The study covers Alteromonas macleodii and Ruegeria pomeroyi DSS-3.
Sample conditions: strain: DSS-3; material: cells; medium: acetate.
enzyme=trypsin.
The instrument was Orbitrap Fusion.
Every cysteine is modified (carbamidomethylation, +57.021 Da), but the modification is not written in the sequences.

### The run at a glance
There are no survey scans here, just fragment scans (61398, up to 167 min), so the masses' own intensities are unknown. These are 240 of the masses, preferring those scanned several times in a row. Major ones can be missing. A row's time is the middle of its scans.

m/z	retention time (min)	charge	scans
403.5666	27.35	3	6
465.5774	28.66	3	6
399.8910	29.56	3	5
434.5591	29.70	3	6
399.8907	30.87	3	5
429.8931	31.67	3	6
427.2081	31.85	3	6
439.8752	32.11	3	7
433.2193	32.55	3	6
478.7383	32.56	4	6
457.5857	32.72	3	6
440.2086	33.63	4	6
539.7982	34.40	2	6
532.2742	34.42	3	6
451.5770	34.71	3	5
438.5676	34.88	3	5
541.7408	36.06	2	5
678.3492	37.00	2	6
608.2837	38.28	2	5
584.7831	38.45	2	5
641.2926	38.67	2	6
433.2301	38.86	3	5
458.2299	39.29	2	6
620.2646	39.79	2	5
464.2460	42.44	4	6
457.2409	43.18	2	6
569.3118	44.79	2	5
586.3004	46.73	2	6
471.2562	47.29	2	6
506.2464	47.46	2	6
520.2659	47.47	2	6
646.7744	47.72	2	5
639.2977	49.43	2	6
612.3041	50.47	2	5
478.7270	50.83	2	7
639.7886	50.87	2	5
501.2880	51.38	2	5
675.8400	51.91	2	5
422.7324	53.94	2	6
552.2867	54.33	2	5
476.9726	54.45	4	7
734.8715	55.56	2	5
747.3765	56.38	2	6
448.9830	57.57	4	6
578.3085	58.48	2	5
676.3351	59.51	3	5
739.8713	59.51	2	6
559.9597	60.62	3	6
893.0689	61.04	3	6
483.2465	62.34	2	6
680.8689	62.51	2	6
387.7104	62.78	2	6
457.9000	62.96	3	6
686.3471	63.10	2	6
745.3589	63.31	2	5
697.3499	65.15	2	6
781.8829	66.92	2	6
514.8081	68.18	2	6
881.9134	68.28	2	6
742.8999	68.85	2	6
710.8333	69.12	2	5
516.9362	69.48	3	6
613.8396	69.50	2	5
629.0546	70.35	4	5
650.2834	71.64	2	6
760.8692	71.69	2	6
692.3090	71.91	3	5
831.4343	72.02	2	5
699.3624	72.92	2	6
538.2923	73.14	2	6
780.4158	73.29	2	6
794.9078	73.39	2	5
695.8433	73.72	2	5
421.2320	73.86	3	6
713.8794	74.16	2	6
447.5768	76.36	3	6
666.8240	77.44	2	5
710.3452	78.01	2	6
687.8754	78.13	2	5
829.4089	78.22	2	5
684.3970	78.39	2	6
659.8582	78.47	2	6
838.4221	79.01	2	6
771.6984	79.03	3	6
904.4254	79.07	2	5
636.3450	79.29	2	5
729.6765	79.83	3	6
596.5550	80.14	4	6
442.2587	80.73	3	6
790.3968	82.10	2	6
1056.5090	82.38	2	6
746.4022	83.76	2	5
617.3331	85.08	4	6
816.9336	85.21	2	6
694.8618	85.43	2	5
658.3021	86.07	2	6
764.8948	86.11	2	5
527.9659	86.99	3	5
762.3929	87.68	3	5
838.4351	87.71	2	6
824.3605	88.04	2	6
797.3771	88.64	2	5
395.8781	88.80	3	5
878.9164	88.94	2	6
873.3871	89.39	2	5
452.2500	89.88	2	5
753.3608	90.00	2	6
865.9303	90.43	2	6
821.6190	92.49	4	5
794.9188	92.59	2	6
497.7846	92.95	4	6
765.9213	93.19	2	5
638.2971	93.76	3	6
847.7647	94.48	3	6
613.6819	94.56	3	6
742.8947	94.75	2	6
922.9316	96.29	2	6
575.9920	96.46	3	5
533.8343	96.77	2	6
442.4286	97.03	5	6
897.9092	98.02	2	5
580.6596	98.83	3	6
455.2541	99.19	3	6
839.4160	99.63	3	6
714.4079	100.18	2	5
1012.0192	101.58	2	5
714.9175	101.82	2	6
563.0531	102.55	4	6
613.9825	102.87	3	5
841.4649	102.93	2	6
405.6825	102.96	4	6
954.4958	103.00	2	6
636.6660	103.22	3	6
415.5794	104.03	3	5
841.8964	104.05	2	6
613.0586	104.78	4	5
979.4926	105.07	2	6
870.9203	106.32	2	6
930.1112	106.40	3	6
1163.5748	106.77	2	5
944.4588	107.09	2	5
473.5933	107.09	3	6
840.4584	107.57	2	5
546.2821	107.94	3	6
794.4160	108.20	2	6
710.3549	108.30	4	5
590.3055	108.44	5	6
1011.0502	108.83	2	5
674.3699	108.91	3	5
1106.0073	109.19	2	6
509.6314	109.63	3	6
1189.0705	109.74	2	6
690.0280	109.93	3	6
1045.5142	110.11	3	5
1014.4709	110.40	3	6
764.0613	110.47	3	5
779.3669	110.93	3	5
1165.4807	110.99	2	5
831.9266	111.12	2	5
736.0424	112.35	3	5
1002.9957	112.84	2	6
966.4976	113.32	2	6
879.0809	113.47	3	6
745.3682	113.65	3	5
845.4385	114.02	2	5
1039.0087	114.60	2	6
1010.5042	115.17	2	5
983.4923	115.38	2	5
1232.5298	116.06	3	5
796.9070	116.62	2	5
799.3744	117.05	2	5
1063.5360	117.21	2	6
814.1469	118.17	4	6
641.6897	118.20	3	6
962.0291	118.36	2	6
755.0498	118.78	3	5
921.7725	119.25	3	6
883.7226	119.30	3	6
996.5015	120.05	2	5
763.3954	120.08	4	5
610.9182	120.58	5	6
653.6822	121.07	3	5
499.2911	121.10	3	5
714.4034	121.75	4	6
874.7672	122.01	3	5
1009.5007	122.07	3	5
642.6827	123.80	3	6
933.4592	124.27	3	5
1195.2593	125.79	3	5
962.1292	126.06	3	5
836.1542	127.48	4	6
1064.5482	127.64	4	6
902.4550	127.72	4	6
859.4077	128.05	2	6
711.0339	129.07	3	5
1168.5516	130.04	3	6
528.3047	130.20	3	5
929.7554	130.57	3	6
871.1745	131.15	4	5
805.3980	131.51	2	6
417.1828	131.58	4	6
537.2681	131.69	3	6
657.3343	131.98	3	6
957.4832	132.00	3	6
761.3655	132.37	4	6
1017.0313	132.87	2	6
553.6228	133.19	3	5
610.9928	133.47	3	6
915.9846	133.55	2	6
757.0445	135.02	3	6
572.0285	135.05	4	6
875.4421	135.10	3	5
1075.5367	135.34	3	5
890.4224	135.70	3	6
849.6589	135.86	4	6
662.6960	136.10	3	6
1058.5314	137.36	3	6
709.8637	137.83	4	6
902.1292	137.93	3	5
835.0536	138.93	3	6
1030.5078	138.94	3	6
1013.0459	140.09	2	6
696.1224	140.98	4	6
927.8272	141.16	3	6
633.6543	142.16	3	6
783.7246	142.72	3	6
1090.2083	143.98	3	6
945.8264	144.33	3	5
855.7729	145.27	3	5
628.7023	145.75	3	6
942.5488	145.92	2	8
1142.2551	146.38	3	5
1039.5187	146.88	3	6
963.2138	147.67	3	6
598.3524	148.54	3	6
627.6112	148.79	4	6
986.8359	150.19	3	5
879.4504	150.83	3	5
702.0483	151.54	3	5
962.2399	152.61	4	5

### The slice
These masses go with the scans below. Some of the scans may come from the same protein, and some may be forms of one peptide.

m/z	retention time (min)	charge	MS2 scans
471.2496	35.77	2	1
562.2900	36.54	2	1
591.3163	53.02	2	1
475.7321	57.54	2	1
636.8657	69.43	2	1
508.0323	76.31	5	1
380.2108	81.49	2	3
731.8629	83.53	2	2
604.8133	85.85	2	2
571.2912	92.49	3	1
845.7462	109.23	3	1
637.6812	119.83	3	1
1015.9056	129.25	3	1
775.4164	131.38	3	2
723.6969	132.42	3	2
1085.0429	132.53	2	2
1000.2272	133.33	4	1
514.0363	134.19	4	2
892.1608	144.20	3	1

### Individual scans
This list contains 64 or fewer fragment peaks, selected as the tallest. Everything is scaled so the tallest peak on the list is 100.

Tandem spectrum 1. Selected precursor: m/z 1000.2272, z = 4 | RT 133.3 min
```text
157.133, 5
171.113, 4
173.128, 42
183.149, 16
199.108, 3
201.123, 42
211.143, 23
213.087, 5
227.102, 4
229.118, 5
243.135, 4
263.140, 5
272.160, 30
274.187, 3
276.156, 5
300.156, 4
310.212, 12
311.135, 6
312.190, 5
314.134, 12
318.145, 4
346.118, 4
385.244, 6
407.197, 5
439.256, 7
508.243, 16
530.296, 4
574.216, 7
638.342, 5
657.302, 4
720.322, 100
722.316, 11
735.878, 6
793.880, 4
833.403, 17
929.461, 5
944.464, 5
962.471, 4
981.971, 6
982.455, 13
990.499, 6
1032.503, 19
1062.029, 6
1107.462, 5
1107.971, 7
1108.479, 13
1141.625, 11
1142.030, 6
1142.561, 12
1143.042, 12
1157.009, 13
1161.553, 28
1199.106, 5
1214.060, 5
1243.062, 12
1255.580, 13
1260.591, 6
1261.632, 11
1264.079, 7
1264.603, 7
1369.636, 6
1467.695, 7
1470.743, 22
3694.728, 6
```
What it could be: unassigned

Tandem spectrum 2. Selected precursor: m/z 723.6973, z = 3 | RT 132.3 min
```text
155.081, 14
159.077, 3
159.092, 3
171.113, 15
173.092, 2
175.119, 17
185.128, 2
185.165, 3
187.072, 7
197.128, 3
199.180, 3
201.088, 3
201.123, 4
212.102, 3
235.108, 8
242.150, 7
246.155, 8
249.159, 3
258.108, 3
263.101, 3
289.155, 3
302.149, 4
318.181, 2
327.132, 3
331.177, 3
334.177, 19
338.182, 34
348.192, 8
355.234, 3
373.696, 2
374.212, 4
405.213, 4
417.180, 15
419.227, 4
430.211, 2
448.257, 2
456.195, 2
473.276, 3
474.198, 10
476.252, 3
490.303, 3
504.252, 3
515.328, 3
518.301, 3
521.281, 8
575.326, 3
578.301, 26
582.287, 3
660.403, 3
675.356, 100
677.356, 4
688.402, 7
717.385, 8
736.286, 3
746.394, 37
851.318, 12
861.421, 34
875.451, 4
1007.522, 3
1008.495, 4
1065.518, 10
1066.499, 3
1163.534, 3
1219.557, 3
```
What it could be:
1. VAYLAGLFDGPGFDAPGFQAR (prob. 0.98)
From: DNA alkylation repair enzyme (SPO2691, Q5LQ05)
Marked peaks:
675.356,y6
746.394,y7
338.182,y6^2
861.421,y8
578.301,y5
334.177,b3
175.119,y1
417.180,int FDGP
171.113,b2
155.081,int GP
1065.518,y10
235.108,int AY
521.281,y4
246.155,y2
348.192,int AYL
688.402,b7
187.072,int DA
242.150,int LAG
1008.495,y9
374.212,y3
405.213,int YLAG
419.227,int AYLA
302.149,int PGF
212.102,int GPG
575.326,b6
504.252,y4-17
490.303,a5
1007.522,b10
518.301,b5
327.132,int DGPG
660.403,a7
159.077,int DA-28
263.101,int FD
355.234,int LAGL
318.181,int GLF
185.128,int LA
430.211,int PGFQ
373.696,y7^2

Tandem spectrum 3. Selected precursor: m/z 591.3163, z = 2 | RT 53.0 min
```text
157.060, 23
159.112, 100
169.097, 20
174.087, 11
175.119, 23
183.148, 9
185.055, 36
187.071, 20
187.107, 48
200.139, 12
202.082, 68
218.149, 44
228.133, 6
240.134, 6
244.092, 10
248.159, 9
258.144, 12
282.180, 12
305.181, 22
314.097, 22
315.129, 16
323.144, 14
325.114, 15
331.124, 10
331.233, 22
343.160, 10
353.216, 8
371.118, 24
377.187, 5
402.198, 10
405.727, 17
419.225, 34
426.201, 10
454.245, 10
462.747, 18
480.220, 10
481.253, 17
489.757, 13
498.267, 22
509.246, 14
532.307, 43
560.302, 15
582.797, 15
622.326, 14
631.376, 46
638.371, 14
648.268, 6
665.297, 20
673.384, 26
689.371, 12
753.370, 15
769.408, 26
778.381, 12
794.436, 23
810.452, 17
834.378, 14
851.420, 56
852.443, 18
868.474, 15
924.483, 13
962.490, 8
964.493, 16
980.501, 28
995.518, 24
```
What it could be:
1. SVANHLNDIAK (prob. 0.99)
From: DNA alkylation repair enzyme (SPO2691, Q5LQ05)
Marked peaks:
159.112,a2
187.107,b2
218.149,y2
673.384,y6
995.518,y9
498.267,y9^2
331.233,y3
169.097,b2-18
462.747,y8^2
405.727,y7^2
810.452,y7
481.253,a5
964.493,b9
582.797,prec-17^2
560.302,y5
834.378,b8-17
509.246,b5
622.326,b6
323.144,int ANH
924.483,y8
489.757,y9-17^2
200.139,y2-18
258.144,b3
343.160,int LND
480.220,int HLND
426.201,b8^2
240.134,b3-18
Probable co-eluting peptide: SNEGYVLNGTK [z=2] - b2 202.082, y2 248.159, y3 305.181, b3 331.124, y4 419.225, y5 532.307, y6 631.376, y7 794.436, y9 980.501

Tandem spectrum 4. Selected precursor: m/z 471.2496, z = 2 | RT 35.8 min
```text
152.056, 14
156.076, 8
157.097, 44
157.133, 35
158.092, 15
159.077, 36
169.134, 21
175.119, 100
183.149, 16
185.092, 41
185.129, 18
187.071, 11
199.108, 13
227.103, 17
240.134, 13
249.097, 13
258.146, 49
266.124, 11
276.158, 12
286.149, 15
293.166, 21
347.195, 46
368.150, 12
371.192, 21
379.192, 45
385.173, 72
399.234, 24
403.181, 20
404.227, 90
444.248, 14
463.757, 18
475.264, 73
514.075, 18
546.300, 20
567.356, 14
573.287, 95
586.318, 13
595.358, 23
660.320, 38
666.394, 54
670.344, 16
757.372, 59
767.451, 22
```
What it could be:
1. LAPSPEAEK (prob. 0.99)
From: Oxidoreductase, short-chain dehydrogenase/reductase family (SPO3369, Q5LN43)
Marked peaks:
573.287,y5
385.173,int SPEA
757.372,y7
258.146,y2-18
347.195,y3
379.192,y7^2
660.320,y6
157.133,a2
185.129,b2
276.158,y2

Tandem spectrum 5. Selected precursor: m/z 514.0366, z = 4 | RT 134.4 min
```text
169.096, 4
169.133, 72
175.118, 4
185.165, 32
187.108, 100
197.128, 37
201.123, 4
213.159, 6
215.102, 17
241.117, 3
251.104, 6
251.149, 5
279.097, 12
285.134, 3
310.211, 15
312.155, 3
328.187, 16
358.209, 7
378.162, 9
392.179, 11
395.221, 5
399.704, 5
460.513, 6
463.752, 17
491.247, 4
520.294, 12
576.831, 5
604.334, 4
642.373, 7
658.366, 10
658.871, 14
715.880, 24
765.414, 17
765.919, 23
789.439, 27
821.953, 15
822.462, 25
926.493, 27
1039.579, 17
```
What it could be:
1. DVPVLVDYILHFQRPGGK (prob. 0.99)
From: DNA alkylation repair enzyme (SPO2691, Q5LQ05)
Marked peaks:
187.108,a2
169.133,int VP-28
197.128,int VP
185.165,int VL-28
789.439,y7
926.493,y8
822.462,y14^2 M+1
715.880,y12^2
765.919,y13^2 M+1
215.102,b2
1039.579,y9
463.752,y8^2
765.414,y13^2
328.187,int LVD
310.211,int PVL
821.953,y14^2
658.871,y11^2 M+1
520.294,y9^2
279.097,int DY
392.179,int DYI
658.366,y11^2
358.209,y4
642.373,y6
213.159,int VL
460.513,y16^4
251.104,int DY-28
576.831,y10^2
251.149,int LH
395.221,y7^2
491.247,int LVDY
312.155,b3
285.134,int HF

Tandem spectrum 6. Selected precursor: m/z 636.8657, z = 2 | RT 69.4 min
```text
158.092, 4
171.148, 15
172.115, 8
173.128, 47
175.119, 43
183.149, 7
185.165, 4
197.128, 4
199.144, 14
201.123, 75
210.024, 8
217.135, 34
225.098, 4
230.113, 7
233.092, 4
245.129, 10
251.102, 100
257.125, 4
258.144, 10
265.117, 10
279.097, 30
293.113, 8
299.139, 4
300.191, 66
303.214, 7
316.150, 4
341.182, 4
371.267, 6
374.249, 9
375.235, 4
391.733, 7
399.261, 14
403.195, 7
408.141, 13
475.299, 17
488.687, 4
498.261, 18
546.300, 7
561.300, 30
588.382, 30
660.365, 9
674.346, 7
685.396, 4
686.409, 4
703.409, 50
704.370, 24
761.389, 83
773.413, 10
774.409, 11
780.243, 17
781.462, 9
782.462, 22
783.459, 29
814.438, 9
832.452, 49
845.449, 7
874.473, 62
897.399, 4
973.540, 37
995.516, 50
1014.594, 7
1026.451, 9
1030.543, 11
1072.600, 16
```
What it could be:
1. TVVVIGGTSGINR (prob. 0.99)
From: Oxidoreductase, short-chain dehydrogenase/reductase family (SPO3369, Q5LN43)
Marked peaks:
761.389,y8
201.123,b2
300.191,b3
874.473,y9
173.128,a2
175.119,y1
973.540,y10
704.370,y7
1072.600,y11
399.261,b4
258.144,int SGI
546.300,y5
371.267,a4
158.092,y1-17
Probable co-eluting peptide: DYYEDLTAKR [z=2] - b2 279.097, y2 303.214, y3 374.249, y4 475.299, y5 588.382, y6 703.409, y7 832.452, y8 995.516

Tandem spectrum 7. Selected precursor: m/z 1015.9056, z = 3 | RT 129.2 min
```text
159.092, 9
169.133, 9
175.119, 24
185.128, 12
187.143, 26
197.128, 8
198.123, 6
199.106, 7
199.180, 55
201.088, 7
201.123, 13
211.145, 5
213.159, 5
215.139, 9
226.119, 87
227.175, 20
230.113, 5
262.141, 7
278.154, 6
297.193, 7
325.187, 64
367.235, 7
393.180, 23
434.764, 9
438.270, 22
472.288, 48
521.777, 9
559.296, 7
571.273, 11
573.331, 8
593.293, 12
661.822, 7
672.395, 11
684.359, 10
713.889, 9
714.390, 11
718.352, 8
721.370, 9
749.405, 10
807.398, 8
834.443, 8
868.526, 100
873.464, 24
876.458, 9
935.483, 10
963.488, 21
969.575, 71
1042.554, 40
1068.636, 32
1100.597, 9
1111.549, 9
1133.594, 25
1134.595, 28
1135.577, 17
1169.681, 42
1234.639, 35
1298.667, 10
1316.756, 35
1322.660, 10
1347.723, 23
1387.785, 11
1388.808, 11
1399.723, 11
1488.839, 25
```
What it could be:
1. TLPQVLGTLPAHETVTAFTVTPVVAVVER (prob. 0.90)
From: Hydrolase, NUDIX family (SPO0025, Q5LWH6)
Marked peaks:
868.526,y8
969.575,y9
325.187,int PQV
1169.681,y11
1316.756,y12
1068.636,y10
187.143,a2
1488.839,y14
175.119,y1
438.270,int LPQV
672.395,y6
1387.785,y13
215.139,b2
434.764,y8^2
573.331,y5
197.128,b2-18
367.235,int PVVA

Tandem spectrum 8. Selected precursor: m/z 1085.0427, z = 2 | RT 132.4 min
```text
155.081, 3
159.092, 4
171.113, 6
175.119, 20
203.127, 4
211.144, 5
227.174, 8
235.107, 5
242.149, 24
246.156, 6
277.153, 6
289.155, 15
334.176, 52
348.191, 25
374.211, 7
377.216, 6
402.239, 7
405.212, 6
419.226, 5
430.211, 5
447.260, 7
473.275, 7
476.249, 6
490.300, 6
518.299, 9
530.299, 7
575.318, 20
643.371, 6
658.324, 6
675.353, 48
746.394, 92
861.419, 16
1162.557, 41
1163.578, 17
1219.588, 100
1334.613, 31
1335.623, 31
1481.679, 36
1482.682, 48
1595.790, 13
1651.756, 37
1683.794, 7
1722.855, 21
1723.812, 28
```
The same neutral mass as scan 2, in a different charge state and at about the same time. Shared peaks include that scan's b5, b6, y1, y2, y3, y6, y7 and y8.
What it could be:
1. VAYLAGLFDGPGFDAPGFQAR (prob. 0.99)
From: DNA alkylation repair enzyme (SPO2691, Q5LQ05)
Marked peaks:
1219.588,y12
746.394,y7
334.176,b3
1482.682,y14 M+1
675.353,y6
1162.557,y11
1481.679,y14
1335.623,y13 M+1
1334.613,y13
348.191,int AYL
242.149,int LAG
175.119,y1
575.318,b6
861.419,y8
518.299,b5
447.260,b4
374.211,y3
171.113,b2
490.300,a5
277.153,int YL
246.156,y2
405.212,int YLAG
658.324,y6-17
430.211,int PGFQ
419.226,int AYLA
235.107,int AY
155.081,int GP

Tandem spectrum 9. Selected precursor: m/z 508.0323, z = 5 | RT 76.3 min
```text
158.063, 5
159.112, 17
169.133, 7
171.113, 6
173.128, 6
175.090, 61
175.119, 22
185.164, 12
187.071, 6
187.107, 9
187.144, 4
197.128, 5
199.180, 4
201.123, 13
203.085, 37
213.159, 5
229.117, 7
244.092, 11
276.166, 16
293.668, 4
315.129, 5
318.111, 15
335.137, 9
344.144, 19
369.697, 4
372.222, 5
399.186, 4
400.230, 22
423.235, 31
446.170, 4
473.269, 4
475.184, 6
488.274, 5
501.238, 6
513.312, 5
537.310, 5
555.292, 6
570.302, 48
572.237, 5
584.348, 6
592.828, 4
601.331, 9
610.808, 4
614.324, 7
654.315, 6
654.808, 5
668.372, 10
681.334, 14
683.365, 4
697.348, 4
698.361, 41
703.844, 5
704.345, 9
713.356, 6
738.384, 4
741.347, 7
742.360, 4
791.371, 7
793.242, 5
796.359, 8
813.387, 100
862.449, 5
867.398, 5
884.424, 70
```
What it could be: not identified
Seems to contain ions of: MADQFFTR [z=2] - y1 175.119, b2 203.085, y2 276.166, b3 318.111, y3 423.235, b4 446.170, y4 570.302, y5 698.361, y6 813.387, y7 884.424

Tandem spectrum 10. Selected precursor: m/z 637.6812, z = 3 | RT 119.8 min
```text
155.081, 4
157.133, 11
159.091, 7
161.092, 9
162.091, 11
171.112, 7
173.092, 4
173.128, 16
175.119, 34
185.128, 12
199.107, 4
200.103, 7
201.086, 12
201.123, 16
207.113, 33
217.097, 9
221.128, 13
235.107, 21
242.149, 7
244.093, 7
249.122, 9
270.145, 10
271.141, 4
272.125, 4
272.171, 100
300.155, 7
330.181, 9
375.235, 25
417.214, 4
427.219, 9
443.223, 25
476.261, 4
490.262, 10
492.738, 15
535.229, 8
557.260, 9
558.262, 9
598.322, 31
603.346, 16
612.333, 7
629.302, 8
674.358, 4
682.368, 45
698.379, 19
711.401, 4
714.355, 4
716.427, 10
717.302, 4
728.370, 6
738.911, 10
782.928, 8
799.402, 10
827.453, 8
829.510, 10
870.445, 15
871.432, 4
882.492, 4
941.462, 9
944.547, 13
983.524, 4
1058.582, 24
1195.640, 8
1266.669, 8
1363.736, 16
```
What it could be:
1. FSLSLPAHNDLLLDSIR (prob. 0.99)
From: Aminotransferase family protein (SPO1468, Q5LTE6)
Marked peaks:
682.368,y12^2
175.119,y1
207.113,a2
598.322,y10^2
375.235,y3
1058.582,y9
235.107,b2
698.379,b7-18
201.123,int SL
173.128,int SL-28
1363.736,y12
603.346,y5
944.547,y8
829.510,y7
716.427,y6
490.262,y4
738.911,y13^2
330.181,b3-18
217.097,b2-18
535.229,int PAHND
1195.640,y10
1266.669,y11
417.214,b4-18
711.401,b13^2
882.492,y16^2

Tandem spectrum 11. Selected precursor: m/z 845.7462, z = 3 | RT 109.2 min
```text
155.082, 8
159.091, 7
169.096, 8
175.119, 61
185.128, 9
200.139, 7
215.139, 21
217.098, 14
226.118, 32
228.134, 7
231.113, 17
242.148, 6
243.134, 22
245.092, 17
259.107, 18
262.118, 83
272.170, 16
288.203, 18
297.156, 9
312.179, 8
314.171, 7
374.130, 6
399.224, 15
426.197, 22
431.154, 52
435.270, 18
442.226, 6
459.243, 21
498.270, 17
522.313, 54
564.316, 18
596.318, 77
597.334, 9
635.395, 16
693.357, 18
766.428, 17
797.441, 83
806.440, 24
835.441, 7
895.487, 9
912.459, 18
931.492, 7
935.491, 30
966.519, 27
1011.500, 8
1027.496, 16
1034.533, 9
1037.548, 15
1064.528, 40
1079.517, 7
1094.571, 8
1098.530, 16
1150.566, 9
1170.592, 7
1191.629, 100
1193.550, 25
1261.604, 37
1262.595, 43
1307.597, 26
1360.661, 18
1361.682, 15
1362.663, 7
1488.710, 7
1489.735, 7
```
What it could be:
1. FNLTNGETGLQVYADDPQIFHR (prob. 0.99)
From: Branched-chain amino acid ABC transporter, permease protein (SPO1019, Q5LUN4)
Marked peaks:
262.118,b2
797.441,y6
175.119,y1
1261.604,y10
459.243,y3
912.459,y7
1360.661,y11
245.092,b2-17
1098.530,y9
1027.496,y8
399.224,y6^2
312.179,y2
1488.710,y12

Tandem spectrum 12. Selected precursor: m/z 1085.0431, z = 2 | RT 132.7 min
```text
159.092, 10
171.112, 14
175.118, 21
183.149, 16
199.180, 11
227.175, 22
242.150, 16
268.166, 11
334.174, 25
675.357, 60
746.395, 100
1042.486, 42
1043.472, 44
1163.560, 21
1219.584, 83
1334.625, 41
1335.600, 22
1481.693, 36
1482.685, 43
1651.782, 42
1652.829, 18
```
Same precursor as scan 8 and at about the same time. Recurring here: scan 8's b2, b3, y1, y6, y7, y12 and y14.
What it could be:
1. VAYLAGLFDGPGFDAPGFQAR (prob. 0.90)
From: DNA alkylation repair enzyme (SPO2691, Q5LQ05)
Marked peaks:
746.395,y7
1219.584,y12
675.357,y6
1482.685,y14 M+1
1651.782,y16
1481.693,y14
334.174,b3
175.118,y1
242.150,int LAG
171.112,b2

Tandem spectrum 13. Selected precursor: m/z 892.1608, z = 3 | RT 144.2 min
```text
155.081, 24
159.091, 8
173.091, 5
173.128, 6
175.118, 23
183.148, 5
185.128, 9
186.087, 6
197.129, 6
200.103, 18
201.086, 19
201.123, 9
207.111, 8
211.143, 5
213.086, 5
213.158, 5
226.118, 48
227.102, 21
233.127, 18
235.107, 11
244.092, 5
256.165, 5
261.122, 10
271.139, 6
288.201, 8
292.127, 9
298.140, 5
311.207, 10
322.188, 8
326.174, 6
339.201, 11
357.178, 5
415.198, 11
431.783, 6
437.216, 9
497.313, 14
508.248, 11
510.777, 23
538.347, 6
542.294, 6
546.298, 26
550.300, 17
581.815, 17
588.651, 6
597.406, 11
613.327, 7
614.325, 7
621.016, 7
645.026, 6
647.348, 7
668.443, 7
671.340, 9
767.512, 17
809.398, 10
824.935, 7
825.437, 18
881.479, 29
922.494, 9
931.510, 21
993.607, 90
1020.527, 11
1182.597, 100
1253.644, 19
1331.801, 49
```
What it could be:
1. IDWIATCLAEAVPGALPEVAPVILR (prob. 0.90)
From: DNA alkylation repair enzyme (SPO2691, Q5LQ05)
Marked peaks:
993.607,y9
1331.801,y13
226.118,int PGA
175.118,y1
767.512,y7
497.313,y9^2
597.406,y5
415.198,b3
339.201,int PGAL
201.123,a2
159.091,immonium W
288.201,y2
668.443,y6
Probable co-eluting peptide: EAVHIPPLYAAEMAPYLAMVGEFR [z=3] - b2 201.086, y2 322.188, b4 437.216, y4 508.248, b5 550.300, b6 647.348, y7 809.398, y10 1182.597

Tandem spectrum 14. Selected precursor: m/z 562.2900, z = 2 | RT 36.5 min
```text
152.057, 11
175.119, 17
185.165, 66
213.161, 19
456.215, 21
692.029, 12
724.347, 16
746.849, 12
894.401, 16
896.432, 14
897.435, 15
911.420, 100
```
What it could be:
1. LVDQDSRYK (prob. 0.60)
2. other (prob. 0.40)
From: Thioredoxin (BFV95_0472, A0AB36FU08, Alteromonas macleodii), if the peptide is right
Marked peaks:
911.420,y7
185.165,a2
456.215,y7^2
213.161,b2
894.401,y7-17

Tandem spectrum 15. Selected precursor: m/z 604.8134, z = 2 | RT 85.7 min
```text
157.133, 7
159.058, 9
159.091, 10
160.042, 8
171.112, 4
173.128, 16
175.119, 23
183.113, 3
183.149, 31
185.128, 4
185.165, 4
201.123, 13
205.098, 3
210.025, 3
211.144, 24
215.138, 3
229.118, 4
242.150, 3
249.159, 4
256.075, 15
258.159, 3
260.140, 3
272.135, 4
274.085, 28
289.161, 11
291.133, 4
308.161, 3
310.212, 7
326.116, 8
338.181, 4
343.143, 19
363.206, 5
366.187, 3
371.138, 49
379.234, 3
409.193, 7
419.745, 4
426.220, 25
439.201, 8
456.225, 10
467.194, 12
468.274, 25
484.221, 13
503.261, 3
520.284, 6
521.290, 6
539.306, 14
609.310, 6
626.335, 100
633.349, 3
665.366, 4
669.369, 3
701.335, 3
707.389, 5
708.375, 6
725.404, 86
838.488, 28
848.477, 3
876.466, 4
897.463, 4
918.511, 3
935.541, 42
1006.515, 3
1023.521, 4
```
What it could be: no confident match

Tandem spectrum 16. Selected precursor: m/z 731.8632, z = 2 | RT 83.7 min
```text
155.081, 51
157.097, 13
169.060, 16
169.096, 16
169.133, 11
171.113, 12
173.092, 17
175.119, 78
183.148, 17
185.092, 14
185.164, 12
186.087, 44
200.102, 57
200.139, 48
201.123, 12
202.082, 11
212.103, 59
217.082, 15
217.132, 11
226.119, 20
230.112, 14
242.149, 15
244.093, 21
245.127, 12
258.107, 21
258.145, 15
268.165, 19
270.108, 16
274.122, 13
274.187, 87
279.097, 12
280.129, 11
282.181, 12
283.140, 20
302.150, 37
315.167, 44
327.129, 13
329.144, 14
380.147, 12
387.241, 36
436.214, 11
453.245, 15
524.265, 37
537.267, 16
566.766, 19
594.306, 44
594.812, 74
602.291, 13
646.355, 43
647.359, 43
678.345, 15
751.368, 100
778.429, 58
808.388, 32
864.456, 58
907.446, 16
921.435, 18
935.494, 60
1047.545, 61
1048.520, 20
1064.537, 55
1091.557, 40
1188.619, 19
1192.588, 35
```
What it could be:
1. AAGAQEALGASFDVR (prob. 0.90)
From: Oxidoreductase, short-chain dehydrogenase/reductase family (SPO3369, Q5LN43)
Marked peaks:
751.368,y7
274.187,y2
175.119,y1
935.494,y9
864.456,y8
200.102,b3
1064.537,y10
1192.588,y11
242.149,int ALG
329.144,int AQE

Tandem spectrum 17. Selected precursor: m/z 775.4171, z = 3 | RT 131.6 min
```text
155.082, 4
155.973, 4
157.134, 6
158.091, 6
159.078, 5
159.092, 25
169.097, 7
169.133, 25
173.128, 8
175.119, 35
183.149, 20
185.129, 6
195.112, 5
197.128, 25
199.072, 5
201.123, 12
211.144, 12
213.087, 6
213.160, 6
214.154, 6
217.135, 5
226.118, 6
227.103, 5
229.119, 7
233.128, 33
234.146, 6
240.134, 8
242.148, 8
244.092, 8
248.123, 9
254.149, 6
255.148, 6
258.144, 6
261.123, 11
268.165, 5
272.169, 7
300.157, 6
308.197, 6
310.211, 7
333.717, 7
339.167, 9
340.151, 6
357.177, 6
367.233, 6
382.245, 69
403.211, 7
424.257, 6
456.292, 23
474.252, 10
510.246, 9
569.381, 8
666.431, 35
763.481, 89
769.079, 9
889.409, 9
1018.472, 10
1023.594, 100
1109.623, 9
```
What it could be:
1. GLPVINMGYNELPYPPLPAIR (prob. 0.90)
From: Aminotransferase family protein (SPO1468, Q5LTE6)
Marked peaks:
1023.594,y9
763.481,y7
382.245,y7^2
666.431,y6
175.119,y1
233.128,int PY-28
169.133,int PV-28
197.128,int PV
456.292,y4
183.149,int LP-28
211.144,int LP
261.123,int PY
339.167,int NEL-18
244.092,int NE
569.381,y5
333.717,y6^2
310.211,int LPV
169.097,int PA
213.160,int VI
367.233,b4
424.257,int PVIN
357.177,int NEL
185.129,int AI
157.134,int AI-28
158.091,y1-17
308.197,int PPL
268.165,b3
195.112,int PP

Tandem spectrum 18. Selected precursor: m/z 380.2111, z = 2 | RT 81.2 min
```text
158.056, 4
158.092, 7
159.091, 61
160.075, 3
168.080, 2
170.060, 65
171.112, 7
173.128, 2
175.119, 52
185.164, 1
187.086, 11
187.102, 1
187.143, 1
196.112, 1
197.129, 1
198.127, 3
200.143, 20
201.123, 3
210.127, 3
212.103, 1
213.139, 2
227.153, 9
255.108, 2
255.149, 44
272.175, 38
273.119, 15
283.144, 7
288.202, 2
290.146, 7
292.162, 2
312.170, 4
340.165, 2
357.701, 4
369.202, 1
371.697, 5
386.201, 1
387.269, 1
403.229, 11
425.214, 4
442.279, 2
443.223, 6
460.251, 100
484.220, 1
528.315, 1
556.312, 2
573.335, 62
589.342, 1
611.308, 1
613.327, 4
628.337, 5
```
What it could be: unassigned

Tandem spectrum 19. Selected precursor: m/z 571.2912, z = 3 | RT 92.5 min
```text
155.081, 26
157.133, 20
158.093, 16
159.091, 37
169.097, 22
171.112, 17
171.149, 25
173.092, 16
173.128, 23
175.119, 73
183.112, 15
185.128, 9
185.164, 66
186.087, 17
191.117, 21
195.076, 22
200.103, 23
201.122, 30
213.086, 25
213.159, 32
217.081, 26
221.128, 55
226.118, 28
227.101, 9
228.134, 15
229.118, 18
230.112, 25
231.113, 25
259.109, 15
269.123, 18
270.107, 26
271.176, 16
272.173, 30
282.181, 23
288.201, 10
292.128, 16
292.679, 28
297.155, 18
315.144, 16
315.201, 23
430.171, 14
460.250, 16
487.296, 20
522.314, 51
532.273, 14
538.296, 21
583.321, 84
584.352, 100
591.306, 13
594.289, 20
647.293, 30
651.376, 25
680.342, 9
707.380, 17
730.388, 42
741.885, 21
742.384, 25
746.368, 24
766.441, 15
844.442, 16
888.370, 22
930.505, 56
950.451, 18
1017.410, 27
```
What it could be:
1. TQGFSLKDQLFNADK (prob. 0.90)
From: DNA alkylation repair enzyme (SPO2691, Q5LQ05)
Marked peaks:
270.107,b3-17
213.086,b2-17
230.112,b2
742.384,y13^2 M+1
741.885,y13^2
594.289,y5
269.123,b3-18
950.451,y8
707.380,y6

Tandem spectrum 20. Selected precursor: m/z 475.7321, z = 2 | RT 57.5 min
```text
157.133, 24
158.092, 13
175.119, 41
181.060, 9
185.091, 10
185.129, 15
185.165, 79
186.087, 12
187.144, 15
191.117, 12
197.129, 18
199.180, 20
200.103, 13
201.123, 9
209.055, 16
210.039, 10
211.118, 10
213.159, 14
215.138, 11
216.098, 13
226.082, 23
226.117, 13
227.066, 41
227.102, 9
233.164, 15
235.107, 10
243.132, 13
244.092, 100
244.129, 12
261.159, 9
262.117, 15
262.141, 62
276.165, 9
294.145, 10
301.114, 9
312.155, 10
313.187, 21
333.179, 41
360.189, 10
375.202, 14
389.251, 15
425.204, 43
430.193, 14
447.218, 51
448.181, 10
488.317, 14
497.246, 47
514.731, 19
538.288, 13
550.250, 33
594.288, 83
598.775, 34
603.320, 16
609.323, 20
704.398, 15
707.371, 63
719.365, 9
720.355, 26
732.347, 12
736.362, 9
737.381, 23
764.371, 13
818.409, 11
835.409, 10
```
What it could be:
1. DQLFNADK (prob. 0.99)
From: DNA alkylation repair enzyme (SPO2691, Q5LQ05)
Marked peaks:
244.092,b2
594.288,y5
707.371,y6
262.141,y2
447.218,y4
333.179,y3
227.066,b2-17
226.082,b2-18
430.193,y4-17
375.202,int LFN
216.098,a2
244.129,y2-18
818.409,y7-17
448.181,int FNAD
301.114,int NAD
Probable co-eluting peptide: VIQAIYDK [z=2] - b2 213.159, y3 425.204, y4 538.288, y5 609.323, y6 737.381

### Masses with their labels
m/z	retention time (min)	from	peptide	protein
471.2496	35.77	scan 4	LAPSPEAEK	Oxidoreductase, short-chain dehydrogenase/reductase family (Q5LN43)
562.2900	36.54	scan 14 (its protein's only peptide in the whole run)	LVDQDSRYK (uncertain)	Thioredoxin (A0AB36FU08), if the peptide is right (rests on one peptide)
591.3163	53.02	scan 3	SVANHLNDIAK	DNA alkylation repair enzyme (Q5LQ05)
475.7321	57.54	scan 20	DQLFNADK	DNA alkylation repair enzyme (Q5LQ05)
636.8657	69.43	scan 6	TVVVIGGTSGINR	Oxidoreductase, short-chain dehydrogenase/reductase family (Q5LN43)
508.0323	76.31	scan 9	unassigned	-
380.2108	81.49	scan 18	unassigned	-
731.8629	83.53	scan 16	AAGAQEALGASFDVR	Oxidoreductase, short-chain dehydrogenase/reductase family (Q5LN43)
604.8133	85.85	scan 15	unassigned	-
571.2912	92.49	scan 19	TQGFSLKDQLFNADK	DNA alkylation repair enzyme (Q5LQ05)
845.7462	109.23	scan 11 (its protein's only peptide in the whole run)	FNLTNGETGLQVYADDPQIFHR	Branched-chain amino acid ABC transporter, permease protein (Q5LUN4) (rests on one peptide)
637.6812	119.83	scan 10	FSLSLPAHNDLLLDSIR	Aminotransferase family protein (Q5LTE6)
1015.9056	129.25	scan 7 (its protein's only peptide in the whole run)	TLPQVLGTLPAHETVTAFTVTPVVAVVER	Hydrolase, NUDIX family (Q5LWH6) (rests on one peptide)
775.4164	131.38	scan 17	GLPVINMGYNELPYPPLPAIR	Aminotransferase family protein (Q5LTE6)
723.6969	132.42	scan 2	VAYLAGLFDGPGFDAPGFQAR	DNA alkylation repair enzyme (Q5LQ05)
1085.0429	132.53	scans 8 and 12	VAYLAGLFDGPGFDAPGFQAR	DNA alkylation repair enzyme (Q5LQ05)
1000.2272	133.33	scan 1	unassigned	-
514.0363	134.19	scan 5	DVPVLVDYILHFQRPGGK	DNA alkylation repair enzyme (Q5LQ05)
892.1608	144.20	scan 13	IDWIATCLAEAVPGALPEVAPVILR	DNA alkylation repair enzyme (Q5LQ05)

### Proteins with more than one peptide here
- Scans 2, 3, 5, 8, 12, 13, 19 and 20: 6 peptides of DNA alkylation repair enzyme (SPO2691, Q5LQ05). These scans cover residues 2-37, 51-75, 199-209 and 291-308 of its 368 residues.
- Scans 4, 6 and 16: 3 peptides of Oxidoreductase, short-chain dehydrogenase/reductase family (SPO3369, Q5LN43). These scans cover residues 7-19, 51-65 and 196-204 of its 270 residues.
- Scans 10 and 17: 2 peptides of Aminotransferase family protein (SPO1468, Q5LTE6). These scans cover residues 23-43 and 340-356 of its 362 residues.